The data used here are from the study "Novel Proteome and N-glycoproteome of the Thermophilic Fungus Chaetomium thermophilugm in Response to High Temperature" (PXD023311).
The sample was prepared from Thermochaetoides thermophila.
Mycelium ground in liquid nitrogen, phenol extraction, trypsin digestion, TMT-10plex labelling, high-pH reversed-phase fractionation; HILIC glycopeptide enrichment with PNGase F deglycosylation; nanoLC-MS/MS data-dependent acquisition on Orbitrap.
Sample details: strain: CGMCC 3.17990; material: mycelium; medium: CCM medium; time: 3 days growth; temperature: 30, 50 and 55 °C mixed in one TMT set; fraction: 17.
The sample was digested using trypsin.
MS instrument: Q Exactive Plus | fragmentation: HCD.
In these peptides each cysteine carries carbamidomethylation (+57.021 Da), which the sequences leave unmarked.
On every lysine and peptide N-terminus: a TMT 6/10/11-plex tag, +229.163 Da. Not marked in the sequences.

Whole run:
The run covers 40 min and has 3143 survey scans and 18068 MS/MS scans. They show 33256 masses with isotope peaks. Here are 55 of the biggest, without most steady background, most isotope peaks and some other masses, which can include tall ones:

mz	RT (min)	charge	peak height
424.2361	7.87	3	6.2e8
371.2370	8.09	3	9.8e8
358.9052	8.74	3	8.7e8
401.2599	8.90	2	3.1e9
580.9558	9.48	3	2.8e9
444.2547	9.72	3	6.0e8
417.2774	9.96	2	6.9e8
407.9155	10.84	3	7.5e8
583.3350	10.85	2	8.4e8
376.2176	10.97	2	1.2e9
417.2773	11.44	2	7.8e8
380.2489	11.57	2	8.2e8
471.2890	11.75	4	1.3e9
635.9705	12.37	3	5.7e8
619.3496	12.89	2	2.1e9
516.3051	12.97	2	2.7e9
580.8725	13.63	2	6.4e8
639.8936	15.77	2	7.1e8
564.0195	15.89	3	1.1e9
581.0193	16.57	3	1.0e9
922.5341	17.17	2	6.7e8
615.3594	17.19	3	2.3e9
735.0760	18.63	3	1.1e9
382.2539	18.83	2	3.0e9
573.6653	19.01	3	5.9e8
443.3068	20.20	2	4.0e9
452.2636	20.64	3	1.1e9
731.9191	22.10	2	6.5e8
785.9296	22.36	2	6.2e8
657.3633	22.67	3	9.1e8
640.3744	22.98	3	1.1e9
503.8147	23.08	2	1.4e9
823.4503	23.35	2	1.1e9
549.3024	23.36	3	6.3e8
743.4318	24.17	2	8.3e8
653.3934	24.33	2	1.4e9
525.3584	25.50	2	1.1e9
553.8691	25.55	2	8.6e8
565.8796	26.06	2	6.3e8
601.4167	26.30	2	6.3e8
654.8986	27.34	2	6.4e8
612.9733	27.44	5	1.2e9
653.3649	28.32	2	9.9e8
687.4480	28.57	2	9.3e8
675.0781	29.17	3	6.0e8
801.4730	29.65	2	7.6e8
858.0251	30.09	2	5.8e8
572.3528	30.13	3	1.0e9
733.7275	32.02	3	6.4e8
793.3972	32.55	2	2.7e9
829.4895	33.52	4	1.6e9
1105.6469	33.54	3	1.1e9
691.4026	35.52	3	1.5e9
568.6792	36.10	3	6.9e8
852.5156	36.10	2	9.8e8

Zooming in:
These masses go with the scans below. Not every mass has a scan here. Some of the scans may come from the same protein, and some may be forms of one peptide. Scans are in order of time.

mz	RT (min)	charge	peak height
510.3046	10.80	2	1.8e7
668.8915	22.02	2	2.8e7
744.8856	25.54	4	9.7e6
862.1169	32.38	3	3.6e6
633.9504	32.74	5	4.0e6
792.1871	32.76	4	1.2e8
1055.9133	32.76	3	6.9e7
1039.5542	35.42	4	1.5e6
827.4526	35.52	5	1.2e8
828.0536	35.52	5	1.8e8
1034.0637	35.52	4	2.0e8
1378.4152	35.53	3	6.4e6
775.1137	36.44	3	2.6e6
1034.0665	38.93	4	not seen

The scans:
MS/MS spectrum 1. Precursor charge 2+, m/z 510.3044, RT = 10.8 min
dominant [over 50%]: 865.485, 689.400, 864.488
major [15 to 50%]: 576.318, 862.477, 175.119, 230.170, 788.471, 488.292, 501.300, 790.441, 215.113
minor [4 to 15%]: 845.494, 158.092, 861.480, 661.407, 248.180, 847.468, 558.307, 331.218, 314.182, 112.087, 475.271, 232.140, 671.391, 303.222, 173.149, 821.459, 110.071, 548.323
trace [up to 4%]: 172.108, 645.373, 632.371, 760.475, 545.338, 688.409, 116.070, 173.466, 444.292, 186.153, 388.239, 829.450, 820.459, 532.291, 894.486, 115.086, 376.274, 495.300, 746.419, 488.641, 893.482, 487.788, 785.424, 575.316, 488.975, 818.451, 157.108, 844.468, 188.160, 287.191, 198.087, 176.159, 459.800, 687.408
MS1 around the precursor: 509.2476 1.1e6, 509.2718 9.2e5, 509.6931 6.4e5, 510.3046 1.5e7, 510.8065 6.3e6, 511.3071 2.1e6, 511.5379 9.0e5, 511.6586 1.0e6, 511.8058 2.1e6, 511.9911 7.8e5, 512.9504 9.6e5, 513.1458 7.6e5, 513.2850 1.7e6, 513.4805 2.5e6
Assigned peaks: 175.12 = y1+ +R, 232.14 = y2+ +G, 444.29 = y4+ +LV, 545.34 = y5+ +T, 632.37 = y6+ +S, 331.22 = b1+ +T, 388.24 = b2+ +G, 475.27 = b3+ +S, 576.32 = b4+ +T, 689.40 = b5+ +L, 788.47 = b6+ +V, 845.49 = b7+ +G, 157.11 = y1-H2O+, 158.09 = y1-NH3+, 215.11 = y2-NH3+, 314.18 = y3-NH3+, 558.31 = b4-H2O+, 671.39 = b5-H2O+, 303.22 = a1+, 548.32 = a4+, 661.41 = a5+, 760.48 = a6+, 501.30 = parent-H2O++, 112.09 = immonium R-NH3, 230.17 = whole tag
Candidate sequences:
  TGSTLVGR: 99%
From: aldehyde dehydrogenase (NAD(+)) (CTHT_0006570, G0RYG1, Chaetomium thermophilum)

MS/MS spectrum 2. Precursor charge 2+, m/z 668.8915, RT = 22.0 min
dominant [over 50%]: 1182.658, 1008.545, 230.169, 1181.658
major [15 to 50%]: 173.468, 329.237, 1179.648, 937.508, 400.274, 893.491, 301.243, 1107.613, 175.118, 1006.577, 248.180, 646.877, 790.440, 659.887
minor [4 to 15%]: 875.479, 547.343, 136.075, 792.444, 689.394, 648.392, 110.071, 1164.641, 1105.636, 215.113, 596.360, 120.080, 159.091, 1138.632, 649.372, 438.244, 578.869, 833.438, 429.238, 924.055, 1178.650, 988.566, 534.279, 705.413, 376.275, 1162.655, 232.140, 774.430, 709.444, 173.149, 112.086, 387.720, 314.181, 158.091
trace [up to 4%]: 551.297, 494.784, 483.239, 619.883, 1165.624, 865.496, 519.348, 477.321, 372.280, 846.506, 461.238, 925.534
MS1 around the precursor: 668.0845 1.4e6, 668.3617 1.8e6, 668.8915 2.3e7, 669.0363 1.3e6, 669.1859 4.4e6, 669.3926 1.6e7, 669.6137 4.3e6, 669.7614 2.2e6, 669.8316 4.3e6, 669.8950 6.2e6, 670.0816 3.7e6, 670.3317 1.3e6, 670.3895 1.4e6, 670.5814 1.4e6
Against scan 1, this peptide measures about 317.17 Da heavier. The peaks in common include that scan's y1+ and y2+. Moved by the same mass: scan 1's b1+ to 648.39 (b4+ here), b2+ to 705.41 (b5+ here), b3+ to 792.44 (b6+ here), b4+ to 893.49 (b7+ here), b5+ to 1006.58 (b8+ here).
Assigned peaks: 175.12 = y1+ +R, 232.14 = y2+ +G, 689.39 = y7+, 790.44 = y8+ +T, 937.51 = y9+ +F, 1008.55 = y10+ +A, 329.24 = b1+ +V, 400.27 = b2+ +A, 547.34 = b3+ +F, 648.39 = b4+ +T, 705.41 = b5+ +G, 792.44 = b6+ +S, 893.49 = b7+ +T, 1006.58 = b8+ +L, 1105.64 = b9+ +V, 1162.66 = b10+ +G, 158.09 = y1-NH3+, 215.11 = y2-NH3+, 314.18 = y3-NH3+, 774.43 = b6-H2O+, 875.48 = b7-H2O+, 988.57 = b8-H2O+, 301.24 = a1+, 372.28 = a2+, 519.35 = a3+, 865.50 = a7+, 659.89 = parent-H2O++, 112.09 = immonium R-NH3, 120.08 = immonium F, 230.17 = whole tag
Candidate sequences:
  VAFTGSTLVGR: 99%
From: aldehyde dehydrogenase (NAD(+)) (CTHT_0006570, G0RYG1, Chaetomium thermophilum)

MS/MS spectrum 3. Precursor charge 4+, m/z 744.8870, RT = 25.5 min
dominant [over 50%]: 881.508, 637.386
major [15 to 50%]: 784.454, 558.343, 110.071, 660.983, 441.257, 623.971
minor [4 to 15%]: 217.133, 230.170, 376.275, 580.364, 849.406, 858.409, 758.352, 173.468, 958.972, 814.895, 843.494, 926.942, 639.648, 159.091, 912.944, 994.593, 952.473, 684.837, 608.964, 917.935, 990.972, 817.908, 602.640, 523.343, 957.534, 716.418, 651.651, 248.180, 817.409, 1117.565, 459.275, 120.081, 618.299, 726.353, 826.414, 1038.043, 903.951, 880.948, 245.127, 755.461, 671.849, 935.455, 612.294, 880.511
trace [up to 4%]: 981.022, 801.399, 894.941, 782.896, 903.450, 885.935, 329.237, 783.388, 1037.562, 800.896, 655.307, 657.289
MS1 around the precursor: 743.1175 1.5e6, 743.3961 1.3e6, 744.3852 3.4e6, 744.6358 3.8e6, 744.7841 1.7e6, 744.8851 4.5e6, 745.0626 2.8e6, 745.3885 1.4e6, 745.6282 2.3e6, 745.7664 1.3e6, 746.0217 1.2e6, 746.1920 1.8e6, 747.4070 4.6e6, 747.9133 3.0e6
Assigned peaks: 376.28 = y1+ +K, 523.34 = y2+ +F, 580.36 = y3+ +G, 637.39 = y4+ +G, 784.45 = y5+ +F, 881.51 = y6+ +P, 441.26 = y6++, 994.59 = y7+ +L, 459.28 = b3+ +AGT, 558.34 = b4+ +V, 843.49 = b6+ +WV, 957.53 = b7+ +N, 1117.57 = b8+ +C, 684.84 = b10++ +HN, 758.35 = b11++ +M(+15.99), 814.90 = b12++ +L, 858.41 = b13++ +S, 926.94 = b14++ +H, 618.30 = b14+++, 990.97 = b15++ +Q, 660.98 = b15+++, 849.41 = b13-H2O++, 917.94 = b14-H2O++, 217.13 = int. PF-CO, 245.13 = int. PF, 110.07 = immonium H, 120.08 = immonium F, 159.09 = immonium W, 230.17 = whole tag
Candidate sequences:
  AGTVWVNCHNM(+15.99)LSHQLPFGGFK with an M+2 precursor: 99%
From: aldehyde dehydrogenase (NAD(+)) (CTHT_0006570, G0RYG1, Chaetomium thermophilum)

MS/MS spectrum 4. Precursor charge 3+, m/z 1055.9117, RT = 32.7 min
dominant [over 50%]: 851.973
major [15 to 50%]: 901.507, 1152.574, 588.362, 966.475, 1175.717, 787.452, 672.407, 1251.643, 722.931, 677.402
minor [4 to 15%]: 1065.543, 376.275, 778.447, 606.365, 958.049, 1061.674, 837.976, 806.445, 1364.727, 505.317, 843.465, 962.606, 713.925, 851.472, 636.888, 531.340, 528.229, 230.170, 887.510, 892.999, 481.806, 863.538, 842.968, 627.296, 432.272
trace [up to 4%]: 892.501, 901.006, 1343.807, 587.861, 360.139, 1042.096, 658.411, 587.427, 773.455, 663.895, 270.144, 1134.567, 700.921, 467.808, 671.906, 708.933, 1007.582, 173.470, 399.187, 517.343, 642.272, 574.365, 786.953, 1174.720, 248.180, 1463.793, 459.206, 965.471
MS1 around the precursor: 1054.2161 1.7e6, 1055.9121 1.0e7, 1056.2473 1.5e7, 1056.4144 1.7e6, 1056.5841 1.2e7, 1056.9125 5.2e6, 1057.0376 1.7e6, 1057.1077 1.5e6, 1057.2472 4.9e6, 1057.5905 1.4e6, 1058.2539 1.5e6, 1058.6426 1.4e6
Assigned peaks: 376.28 = y1+ +K, 505.32 = y2+ +E, 606.37 = y3+ +T, 677.40 = y4+ +A, 806.45 = y5+ +E, 966.48 = y6+ +C, 1065.54 = y7+ +V, 1152.57 = y8+ +S, 1251.64 = y9+ +V, 1364.73 = y10+ +I, 1463.79 = y11+ +V, 587.43 = b1+ +K, 863.54 = b3+ +FE, 432.27 = b3++, 962.61 = b4+ +V, 481.81 = b4++, 1061.67 = b5+ +V, 531.34 = b5++, 1175.72 = b6+ +N, 588.36 = b6++, 636.89 = b7++ +P, 1343.81 = b8+ +A, 672.41 = b8++, 722.93 = b9++ +T, 787.45 = b10++ +E, 851.97 = b11++ +E, 901.51 = b12++ +V, 958.05 = b13++ +I, 1007.58 = b14++ +V, 1134.57 = y8-H2O+, 663.90 = b8-NH3++, 713.93 = b9-H2O++, 778.45 = b10-H2O++, 842.97 = b11-H2O++, 843.47 = b11-NH3++, 892.50 = b12-H2O++, 893.00 = b12-NH3++, 1042.10 = b15-H2O++, 270.14 = int. PAT, 360.14 = int. TEE, 399.19 = int. PATE, 459.21 = int. TEEV, 528.23 = int. PATEE, 627.30 = int. PATEEV, 230.17 = whole tag
Candidate sequences:
  KFEVVNPATEEVIVSVCEATEK: 99%
From: aldehyde dehydrogenase (NAD(+)) (CTHT_0006570, G0RYG1, Chaetomium thermophilum)

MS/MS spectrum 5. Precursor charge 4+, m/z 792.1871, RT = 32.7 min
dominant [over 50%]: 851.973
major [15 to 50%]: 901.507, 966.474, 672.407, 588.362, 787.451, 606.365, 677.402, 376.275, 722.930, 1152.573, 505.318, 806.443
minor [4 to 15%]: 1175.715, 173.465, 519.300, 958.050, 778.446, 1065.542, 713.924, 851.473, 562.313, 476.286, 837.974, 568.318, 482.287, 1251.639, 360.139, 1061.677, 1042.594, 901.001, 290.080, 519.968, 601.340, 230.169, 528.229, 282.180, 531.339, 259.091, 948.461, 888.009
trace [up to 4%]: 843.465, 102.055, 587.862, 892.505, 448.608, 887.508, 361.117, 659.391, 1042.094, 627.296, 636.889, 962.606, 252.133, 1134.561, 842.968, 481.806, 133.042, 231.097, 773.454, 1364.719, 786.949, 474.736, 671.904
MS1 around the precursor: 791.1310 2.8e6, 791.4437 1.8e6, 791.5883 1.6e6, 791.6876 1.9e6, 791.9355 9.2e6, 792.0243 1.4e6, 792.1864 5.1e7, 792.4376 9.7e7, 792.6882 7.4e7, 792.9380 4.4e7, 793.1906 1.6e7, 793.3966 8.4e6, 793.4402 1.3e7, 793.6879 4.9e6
Same neutral mass as scan 4, in a different charge state and at about the same time. Recurring here: that scan's y3+, y4+, y5+, y6+, y7+, y8+, y9+ and y10+.
Assigned peaks: 376.28 = y1+ +K, 505.32 = y2+ +E, 606.37 = y3+ +T, 677.40 = y4+ +A, 806.44 = y5+ +E, 966.47 = y6+ +C, 1065.54 = y7+ +V, 1152.57 = y8+ +S, 1251.64 = y9+ +V, 1364.72 = y10+ +I, 962.61 = b4+, 481.81 = b4++, 1061.68 = b5+ +V, 531.34 = b5++, 1175.72 = b6+ +N, 588.36 = b6++, 636.89 = b7++ +P, 672.41 = b8++ +A, 722.93 = b9++ +T, 787.45 = b10++ +E, 851.97 = b11++ +E, 901.51 = b12++ +V, 958.05 = b13++ +I, 659.39 = y4-H2O+, 948.46 = y6-H2O+, 474.74 = y6-H2O++, 1134.56 = y8-H2O+, 713.92 = b9-H2O++, 778.45 = b10-H2O++, 842.97 = b11-H2O++, 843.47 = b11-NH3++, 892.51 = b12-H2O++, 1042.09 = b15-H2O++, 1042.59 = b15-NH3++, 231.10 = int. TE, 259.09 = int. EE, 290.08 = int. CE, 360.14 = int. TEE, 361.12 = int. CEA, 528.23 = int. PATEE, 627.30 = int. PATEEV, 102.06 = immonium E, 133.04 = immonium C(cam), 230.17 = whole tag
Candidate sequences:
  KFEVVNPATEEVIVSVCEATEK: 99%
From: aldehyde dehydrogenase (NAD(+)) (CTHT_0006570, G0RYG1, Chaetomium thermophilum)

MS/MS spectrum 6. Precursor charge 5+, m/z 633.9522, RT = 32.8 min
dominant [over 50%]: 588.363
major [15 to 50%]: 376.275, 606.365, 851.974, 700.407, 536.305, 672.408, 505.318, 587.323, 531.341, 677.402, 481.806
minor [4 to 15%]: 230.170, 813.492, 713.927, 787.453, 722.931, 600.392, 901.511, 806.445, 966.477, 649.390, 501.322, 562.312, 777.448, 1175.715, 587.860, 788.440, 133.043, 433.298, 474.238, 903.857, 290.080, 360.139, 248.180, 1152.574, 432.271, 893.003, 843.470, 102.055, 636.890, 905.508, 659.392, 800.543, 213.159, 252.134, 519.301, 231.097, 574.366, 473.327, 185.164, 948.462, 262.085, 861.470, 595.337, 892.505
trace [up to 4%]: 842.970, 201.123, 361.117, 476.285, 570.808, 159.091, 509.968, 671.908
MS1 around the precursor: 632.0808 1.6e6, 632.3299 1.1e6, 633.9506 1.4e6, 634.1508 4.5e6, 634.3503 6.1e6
The same neutral mass as scan 5, in a different charge state and at about the same time. Recurring here: scan 5's b12++, y1+, y2+, y3+, y4+, y5+, y6+ and y8+.
Assigned peaks: 376.28 = y1+ +K, 505.32 = y2+ +E, 606.37 = y3+ +T, 677.40 = y4+ +A, 806.45 = y5+ +E, 966.48 = y6+ +C, 1152.57 = y8+ +SV, 432.27 = b3++ +KFE, 481.81 = b4++ +V, 531.34 = b5++ +V, 1175.72 = b6+ +N, 588.36 = b6++, 636.89 = b7++ +P, 672.41 = b8++ +A, 722.93 = b9++ +T, 787.45 = b10++ +E, 851.97 = b11++ +E, 901.51 = b12++ +V, 659.39 = y4-H2O+, 788.44 = y5-H2O+, 948.46 = y6-H2O+, 713.93 = b9-H2O++, 842.97 = b11-H2O++, 892.51 = b12-H2O++, 893.00 = b12-NH3++, 185.16 = int. VI-CO, 213.16 = int. VI, 231.10 = int. TE, 262.09 = int. CE-CO, 290.08 = int. CE, 360.14 = int. TEE, 361.12 = int. CEA, 102.06 = immonium E, 133.04 = immonium C(cam), 230.17 = whole tag, 843.47 = b11-H2O++ isotope
Candidate sequences:
  KFEVVNPATEEVIVSVCEATEK: 99%
From: aldehyde dehydrogenase (NAD(+)) (CTHT_0006570, G0RYG1, Chaetomium thermophilum)

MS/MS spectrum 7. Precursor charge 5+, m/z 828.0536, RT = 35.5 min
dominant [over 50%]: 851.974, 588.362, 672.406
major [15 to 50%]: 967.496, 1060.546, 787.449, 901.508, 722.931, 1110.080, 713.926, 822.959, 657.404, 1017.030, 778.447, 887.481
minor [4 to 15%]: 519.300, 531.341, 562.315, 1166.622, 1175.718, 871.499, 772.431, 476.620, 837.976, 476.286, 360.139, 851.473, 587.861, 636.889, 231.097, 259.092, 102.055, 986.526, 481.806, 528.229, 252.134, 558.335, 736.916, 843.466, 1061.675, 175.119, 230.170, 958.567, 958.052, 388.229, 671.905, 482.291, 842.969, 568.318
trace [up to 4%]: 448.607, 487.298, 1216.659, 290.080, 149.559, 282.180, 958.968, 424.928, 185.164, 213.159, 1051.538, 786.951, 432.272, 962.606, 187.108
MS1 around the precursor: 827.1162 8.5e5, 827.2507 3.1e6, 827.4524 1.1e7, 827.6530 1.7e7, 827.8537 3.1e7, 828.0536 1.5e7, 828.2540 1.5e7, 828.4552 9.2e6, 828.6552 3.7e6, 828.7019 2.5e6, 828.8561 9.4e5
Assigned peaks: 175.12 = y1+ +R, 388.23 = y4+ +AAA, 487.30 = y5+ +V, 558.34 = y6+ +A, 657.40 = y7+ +V, 772.43 = y8+ +D, 871.50 = y9+ +V, 986.53 = y10+ +D, 736.92 = y12++ +EK, 822.96 = y14++ +AT, 887.48 = y15++ +E, 967.50 = y16++ +C, 1017.03 = y17++ +V, 1060.55 = y18++ +S, 1110.08 = y19++ +V, 1166.62 = y20++ +I, 432.27 = b3++ +KFE, 962.61 = b4+ +V, 481.81 = b4++, 1061.68 = b5+ +V, 531.34 = b5++, 1175.72 = b6+ +N, 588.36 = b6++, 636.89 = b7++ +P, 672.41 = b8++ +A, 722.93 = b9++ +T, 787.45 = b10++ +E, 851.97 = b11++ +E, 901.51 = b12++ +V, 958.05 = b13++ +I, 1051.54 = y18-H2O++, 713.93 = b9-H2O++, 778.45 = b10-H2O++, 842.97 = b11-H2O++, 843.47 = b11-NH3++, 185.16 = int. VI-CO, 187.11 = int. VS, 213.16 = int. VI, 231.10 = int. TE, 259.09 = int. EE, 290.08 = int. CE, 360.14 = int. TEE, 528.23 = int. PATEE, 102.06 = immonium E, 230.17 = whole tag
Candidate sequences:
  KFEVVNPATEEVIVSVCEATEKDVDVAVAAAR with an M+3 precursor: 98%
From: aldehyde dehydrogenase (NAD(+)) (CTHT_0006570, G0RYG1, Chaetomium thermophilum)

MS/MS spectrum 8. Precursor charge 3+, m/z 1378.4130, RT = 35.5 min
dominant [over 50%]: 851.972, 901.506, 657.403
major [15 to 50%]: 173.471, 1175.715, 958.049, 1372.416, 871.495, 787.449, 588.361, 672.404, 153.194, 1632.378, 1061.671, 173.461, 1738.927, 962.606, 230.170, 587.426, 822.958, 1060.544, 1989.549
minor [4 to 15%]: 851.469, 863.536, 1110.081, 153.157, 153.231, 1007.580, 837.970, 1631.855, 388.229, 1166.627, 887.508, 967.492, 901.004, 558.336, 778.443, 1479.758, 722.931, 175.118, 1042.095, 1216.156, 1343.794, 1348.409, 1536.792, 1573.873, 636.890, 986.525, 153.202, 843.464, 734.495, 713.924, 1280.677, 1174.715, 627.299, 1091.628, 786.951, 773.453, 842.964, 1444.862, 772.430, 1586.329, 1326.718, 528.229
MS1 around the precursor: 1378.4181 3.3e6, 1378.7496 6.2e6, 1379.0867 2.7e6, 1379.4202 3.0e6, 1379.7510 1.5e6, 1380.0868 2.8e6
Against scan 6, the neutral mass is about 967.49 Da heavier. Recurring here: scan 6's b6+, b6++, b7++, b8++, b9++, b10++, b11++ and b12++.
Assigned peaks: 175.12 = y1+ +R, 388.23 = y4+ +AAA, 558.34 = y6+ +AV, 657.40 = y7+ +V, 772.43 = y8+ +D, 871.50 = y9+ +V, 986.53 = y10+ +D, 822.96 = y14++, 967.49 = y16++ +CE, 1060.54 = y18++ +SV, 1110.08 = y19++ +V, 1166.63 = y20++ +I, 1216.16 = y21++ +V, 1479.76 = y26++, 1536.79 = y27++ +N, 1586.33 = y28++ +V, 587.43 = b1+ +K, 734.50 = b2+ +F, 863.54 = b3+ +E, 962.61 = b4+ +V, 1061.67 = b5+ +V, 1175.72 = b6+ +N, 588.36 = b6++, 636.89 = b7++ +P, 1343.79 = b8+ +A, 672.40 = b8++, 1444.86 = b9+ +T, 722.93 = b9++, 787.45 = b10++ +E, 851.97 = b11++ +E, 901.51 = b12++ +V, 958.05 = b13++ +I, 1007.58 = b14++ +V, 1280.68 = b19++, 1631.86 = b23++, 1738.93 = b25++ +VD, 713.92 = b9-H2O++, 778.44 = b10-H2O++, 842.96 = b11-H2O++, 843.46 = b11-NH3++, 1042.10 = b15-H2O++, 1091.63 = b16-H2O++, 1372.42 = parent-H2O+++, 528.23 = int. PATEE, 627.30 = int. PATEEV, 230.17 = whole tag
Candidate sequences:
  KFEVVNPATEEVIVSVCEATEKDVDVAVAAAR: 99%
From: aldehyde dehydrogenase (NAD(+)) (CTHT_0006570, G0RYG1, Chaetomium thermophilum)

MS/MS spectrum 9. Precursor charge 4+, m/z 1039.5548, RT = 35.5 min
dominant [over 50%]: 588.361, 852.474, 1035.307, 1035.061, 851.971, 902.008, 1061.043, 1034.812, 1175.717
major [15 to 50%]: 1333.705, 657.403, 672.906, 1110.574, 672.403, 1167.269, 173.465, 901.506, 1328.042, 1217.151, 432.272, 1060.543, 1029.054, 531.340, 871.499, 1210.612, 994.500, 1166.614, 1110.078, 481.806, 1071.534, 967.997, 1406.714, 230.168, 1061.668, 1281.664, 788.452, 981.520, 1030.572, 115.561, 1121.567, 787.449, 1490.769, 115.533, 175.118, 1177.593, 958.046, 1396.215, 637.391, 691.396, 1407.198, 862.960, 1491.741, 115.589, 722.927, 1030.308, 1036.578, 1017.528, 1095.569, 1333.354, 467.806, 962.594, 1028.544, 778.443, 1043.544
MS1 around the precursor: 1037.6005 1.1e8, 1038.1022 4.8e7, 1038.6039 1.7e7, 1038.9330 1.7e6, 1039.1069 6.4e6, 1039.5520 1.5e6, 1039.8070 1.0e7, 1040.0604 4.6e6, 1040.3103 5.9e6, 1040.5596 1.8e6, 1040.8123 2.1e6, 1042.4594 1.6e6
Assigned peaks: 175.12 = y1+ +R, 657.40 = y7+, 871.50 = y9+ +VD, 1071.53 = y18++, 1490.77 = y26++, 432.27 = b3++ +KFE, 962.59 = b4+ +V, 481.81 = b4++, 1061.67 = b5+ +V, 531.34 = b5++, 1175.72 = b6+ +N, 588.36 = b6++, 672.40 = b8++ +PA, 722.93 = b9++ +T, 787.45 = b10++ +E, 851.97 = b11++ +E, 901.51 = b12++ +V, 958.05 = b13++ +I, 1406.71 = b21++, 1095.57 = b23+++ +KD, 778.44 = b10-H2O++, 1035.06 = parent-H2O++++, 1035.31 = parent-NH3++++, 230.17 = whole tag, 672.91 = b8++ isotope, 852.47 = b11++ isotope, 902.01 = b12++ isotope
Candidate sequences:
  KFEVVNPATEEVIVSVCEATEKDVDVAVAAAR and a sodium ion in place of a proton (+21.982 Da), position not fixed by the fragments: 40%
From: aldehyde dehydrogenase (NAD(+)) (CTHT_0006570, G0RYG1, Chaetomium thermophilum), if the peptide is right

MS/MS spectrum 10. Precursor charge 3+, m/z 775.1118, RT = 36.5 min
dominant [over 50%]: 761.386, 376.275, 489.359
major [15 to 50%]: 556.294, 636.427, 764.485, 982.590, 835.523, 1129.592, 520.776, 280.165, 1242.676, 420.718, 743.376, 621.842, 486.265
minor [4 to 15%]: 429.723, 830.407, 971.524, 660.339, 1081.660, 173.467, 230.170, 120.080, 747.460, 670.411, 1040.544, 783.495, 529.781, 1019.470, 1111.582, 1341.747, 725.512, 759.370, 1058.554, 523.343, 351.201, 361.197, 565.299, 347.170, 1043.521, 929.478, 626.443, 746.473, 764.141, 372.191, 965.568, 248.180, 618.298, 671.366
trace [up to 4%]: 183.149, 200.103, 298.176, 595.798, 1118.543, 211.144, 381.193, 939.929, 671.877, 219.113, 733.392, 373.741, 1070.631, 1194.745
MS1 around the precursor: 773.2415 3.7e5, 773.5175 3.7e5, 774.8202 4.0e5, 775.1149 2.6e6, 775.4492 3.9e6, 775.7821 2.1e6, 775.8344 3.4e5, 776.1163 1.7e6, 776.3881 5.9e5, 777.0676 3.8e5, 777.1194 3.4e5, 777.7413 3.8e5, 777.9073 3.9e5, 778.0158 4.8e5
Assigned peaks: 376.28 = y1+ +K, 489.36 = y2+ +I, 636.43 = y3+ +F, 764.49 = y4+ +Q, 835.52 = y5+ +A, 982.59 = y6+ +F, 1081.66 = y7+ +V, 1194.75 = y8+ +L, 660.34 = b4+, 761.39 = b5+ +T, 971.52 = b7+ +PL, 1058.55 = b8+ +S, 1129.59 = b9+ +A, 1242.68 = b10+ +L, 1341.75 = b11+ +V, 746.47 = y4-H2O+, 747.46 = y4-NH3+, 965.57 = y6-NH3+, 743.38 = b5-H2O+, 1040.54 = b8-H2O+, 1111.58 = b9-H2O+, 733.39 = a5+, 183.15 = int. PL-CO, 200.10 = int. AQ, 211.14 = int. PL, 219.11 = int. FA, 280.17 = int. PLS-H2O, 298.18 = int. PLS, 347.17 = int. FAQ, 120.08 = immonium F, 230.17 = whole tag
Candidate sequences:
  TAEQ(+0.98)TPLSALVFAQFIK: 95%
From: aldehyde dehydrogenase (NAD(+)) (CTHT_0006570, G0RYG1, Chaetomium thermophilum)

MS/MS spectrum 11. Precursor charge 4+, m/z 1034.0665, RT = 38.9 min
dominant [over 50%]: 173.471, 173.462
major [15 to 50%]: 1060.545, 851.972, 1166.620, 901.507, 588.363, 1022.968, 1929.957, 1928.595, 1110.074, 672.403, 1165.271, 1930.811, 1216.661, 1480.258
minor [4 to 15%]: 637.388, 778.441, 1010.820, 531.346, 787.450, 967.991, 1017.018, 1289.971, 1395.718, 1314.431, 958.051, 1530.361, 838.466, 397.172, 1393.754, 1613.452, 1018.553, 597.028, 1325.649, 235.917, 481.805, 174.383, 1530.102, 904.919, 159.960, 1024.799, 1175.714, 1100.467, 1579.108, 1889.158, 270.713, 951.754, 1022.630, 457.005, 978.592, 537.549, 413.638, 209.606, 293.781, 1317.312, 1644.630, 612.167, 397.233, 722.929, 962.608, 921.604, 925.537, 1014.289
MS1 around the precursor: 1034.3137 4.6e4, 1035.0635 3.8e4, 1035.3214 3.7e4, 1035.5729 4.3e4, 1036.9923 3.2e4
Same neutral mass as scan 8, at another charge, but 3 min later. The peaks in common include scan 8's b9++, b10++, b11++, b12++, b13++, y18++, y19++ and y20++.
Assigned peaks: 1017.02 = y17++, 1060.55 = y18++ +S, 1110.07 = y19++ +V, 1166.62 = y20++ +I, 962.61 = b4+, 481.81 = b4++, 531.35 = b5++ +V, 1175.71 = b6+ +N, 588.36 = b6++, 672.40 = b8++ +PA, 722.93 = b9++ +T, 787.45 = b10++ +E, 851.97 = b11++ +E, 901.51 = b12++ +V, 958.05 = b13++ +I, 1395.72 = b21++, 778.44 = b10-H2O++
Candidate sequences:
  KFEVVNPATEEVIVSVCEATEKDVDVAVAAAR: 90%
From: aldehyde dehydrogenase (NAD(+)) (CTHT_0006570, G0RYG1, Chaetomium thermophilum)

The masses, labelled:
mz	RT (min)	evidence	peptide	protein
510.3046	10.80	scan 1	TGSTLVGR	aldehyde dehydrogenase (NAD(+)) (G0RYG1)
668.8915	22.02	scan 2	VAFTGSTLVGR	aldehyde dehydrogenase (NAD(+)) (G0RYG1)
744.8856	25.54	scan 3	AGTVWVNCHNM(+15.99)LSHQLPFGGFK with an M+2 precursor	aldehyde dehydrogenase (NAD(+)) (G0RYG1)
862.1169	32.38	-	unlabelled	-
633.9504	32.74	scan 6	KFEVVNPATEEVIVSVCEATEK	aldehyde dehydrogenase (NAD(+)) (G0RYG1)
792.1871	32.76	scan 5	KFEVVNPATEEVIVSVCEATEK	aldehyde dehydrogenase (NAD(+)) (G0RYG1)
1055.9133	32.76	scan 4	KFEVVNPATEEVIVSVCEATEK	aldehyde dehydrogenase (NAD(+)) (G0RYG1)
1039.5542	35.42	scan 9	KFEVVNPATEEVIVSVCEATEKDVDVAVAAAR with a sodium ion in place of a proton (+21.982 Da) (unlocalised) (only a guess)	aldehyde dehydrogenase (NAD(+)) (G0RYG1), if the peptide is right
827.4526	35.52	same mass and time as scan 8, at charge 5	KFEVVNPATEEVIVSVCEATEKDVDVAVAAAR	aldehyde dehydrogenase (NAD(+)) (G0RYG1)
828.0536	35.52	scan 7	KFEVVNPATEEVIVSVCEATEKDVDVAVAAAR with an M+3 precursor	aldehyde dehydrogenase (NAD(+)) (G0RYG1)
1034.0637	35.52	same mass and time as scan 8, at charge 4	KFEVVNPATEEVIVSVCEATEKDVDVAVAAAR	aldehyde dehydrogenase (NAD(+)) (G0RYG1)
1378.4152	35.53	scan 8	KFEVVNPATEEVIVSVCEATEKDVDVAVAAAR	aldehyde dehydrogenase (NAD(+)) (G0RYG1)
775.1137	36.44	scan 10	TAEQ(+0.98)TPLSALVFAQFIK	aldehyde dehydrogenase (NAD(+)) (G0RYG1)
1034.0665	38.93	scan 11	KFEVVNPATEEVIVSVCEATEKDVDVAVAAAR	aldehyde dehydrogenase (NAD(+)) (G0RYG1)

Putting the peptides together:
- Scans 1, 2, 3, 4, 5, 6, 7, 8, 10 and 11: 6 peptides of aldehyde dehydrogenase (NAD(+)) (CTHT_0006570, G0RYG1, Chaetomium thermophilum). These scans cover residues 129-160, 283-299, 331-341 and 538-559 of its 590 residues. Scan 9 may belong here too.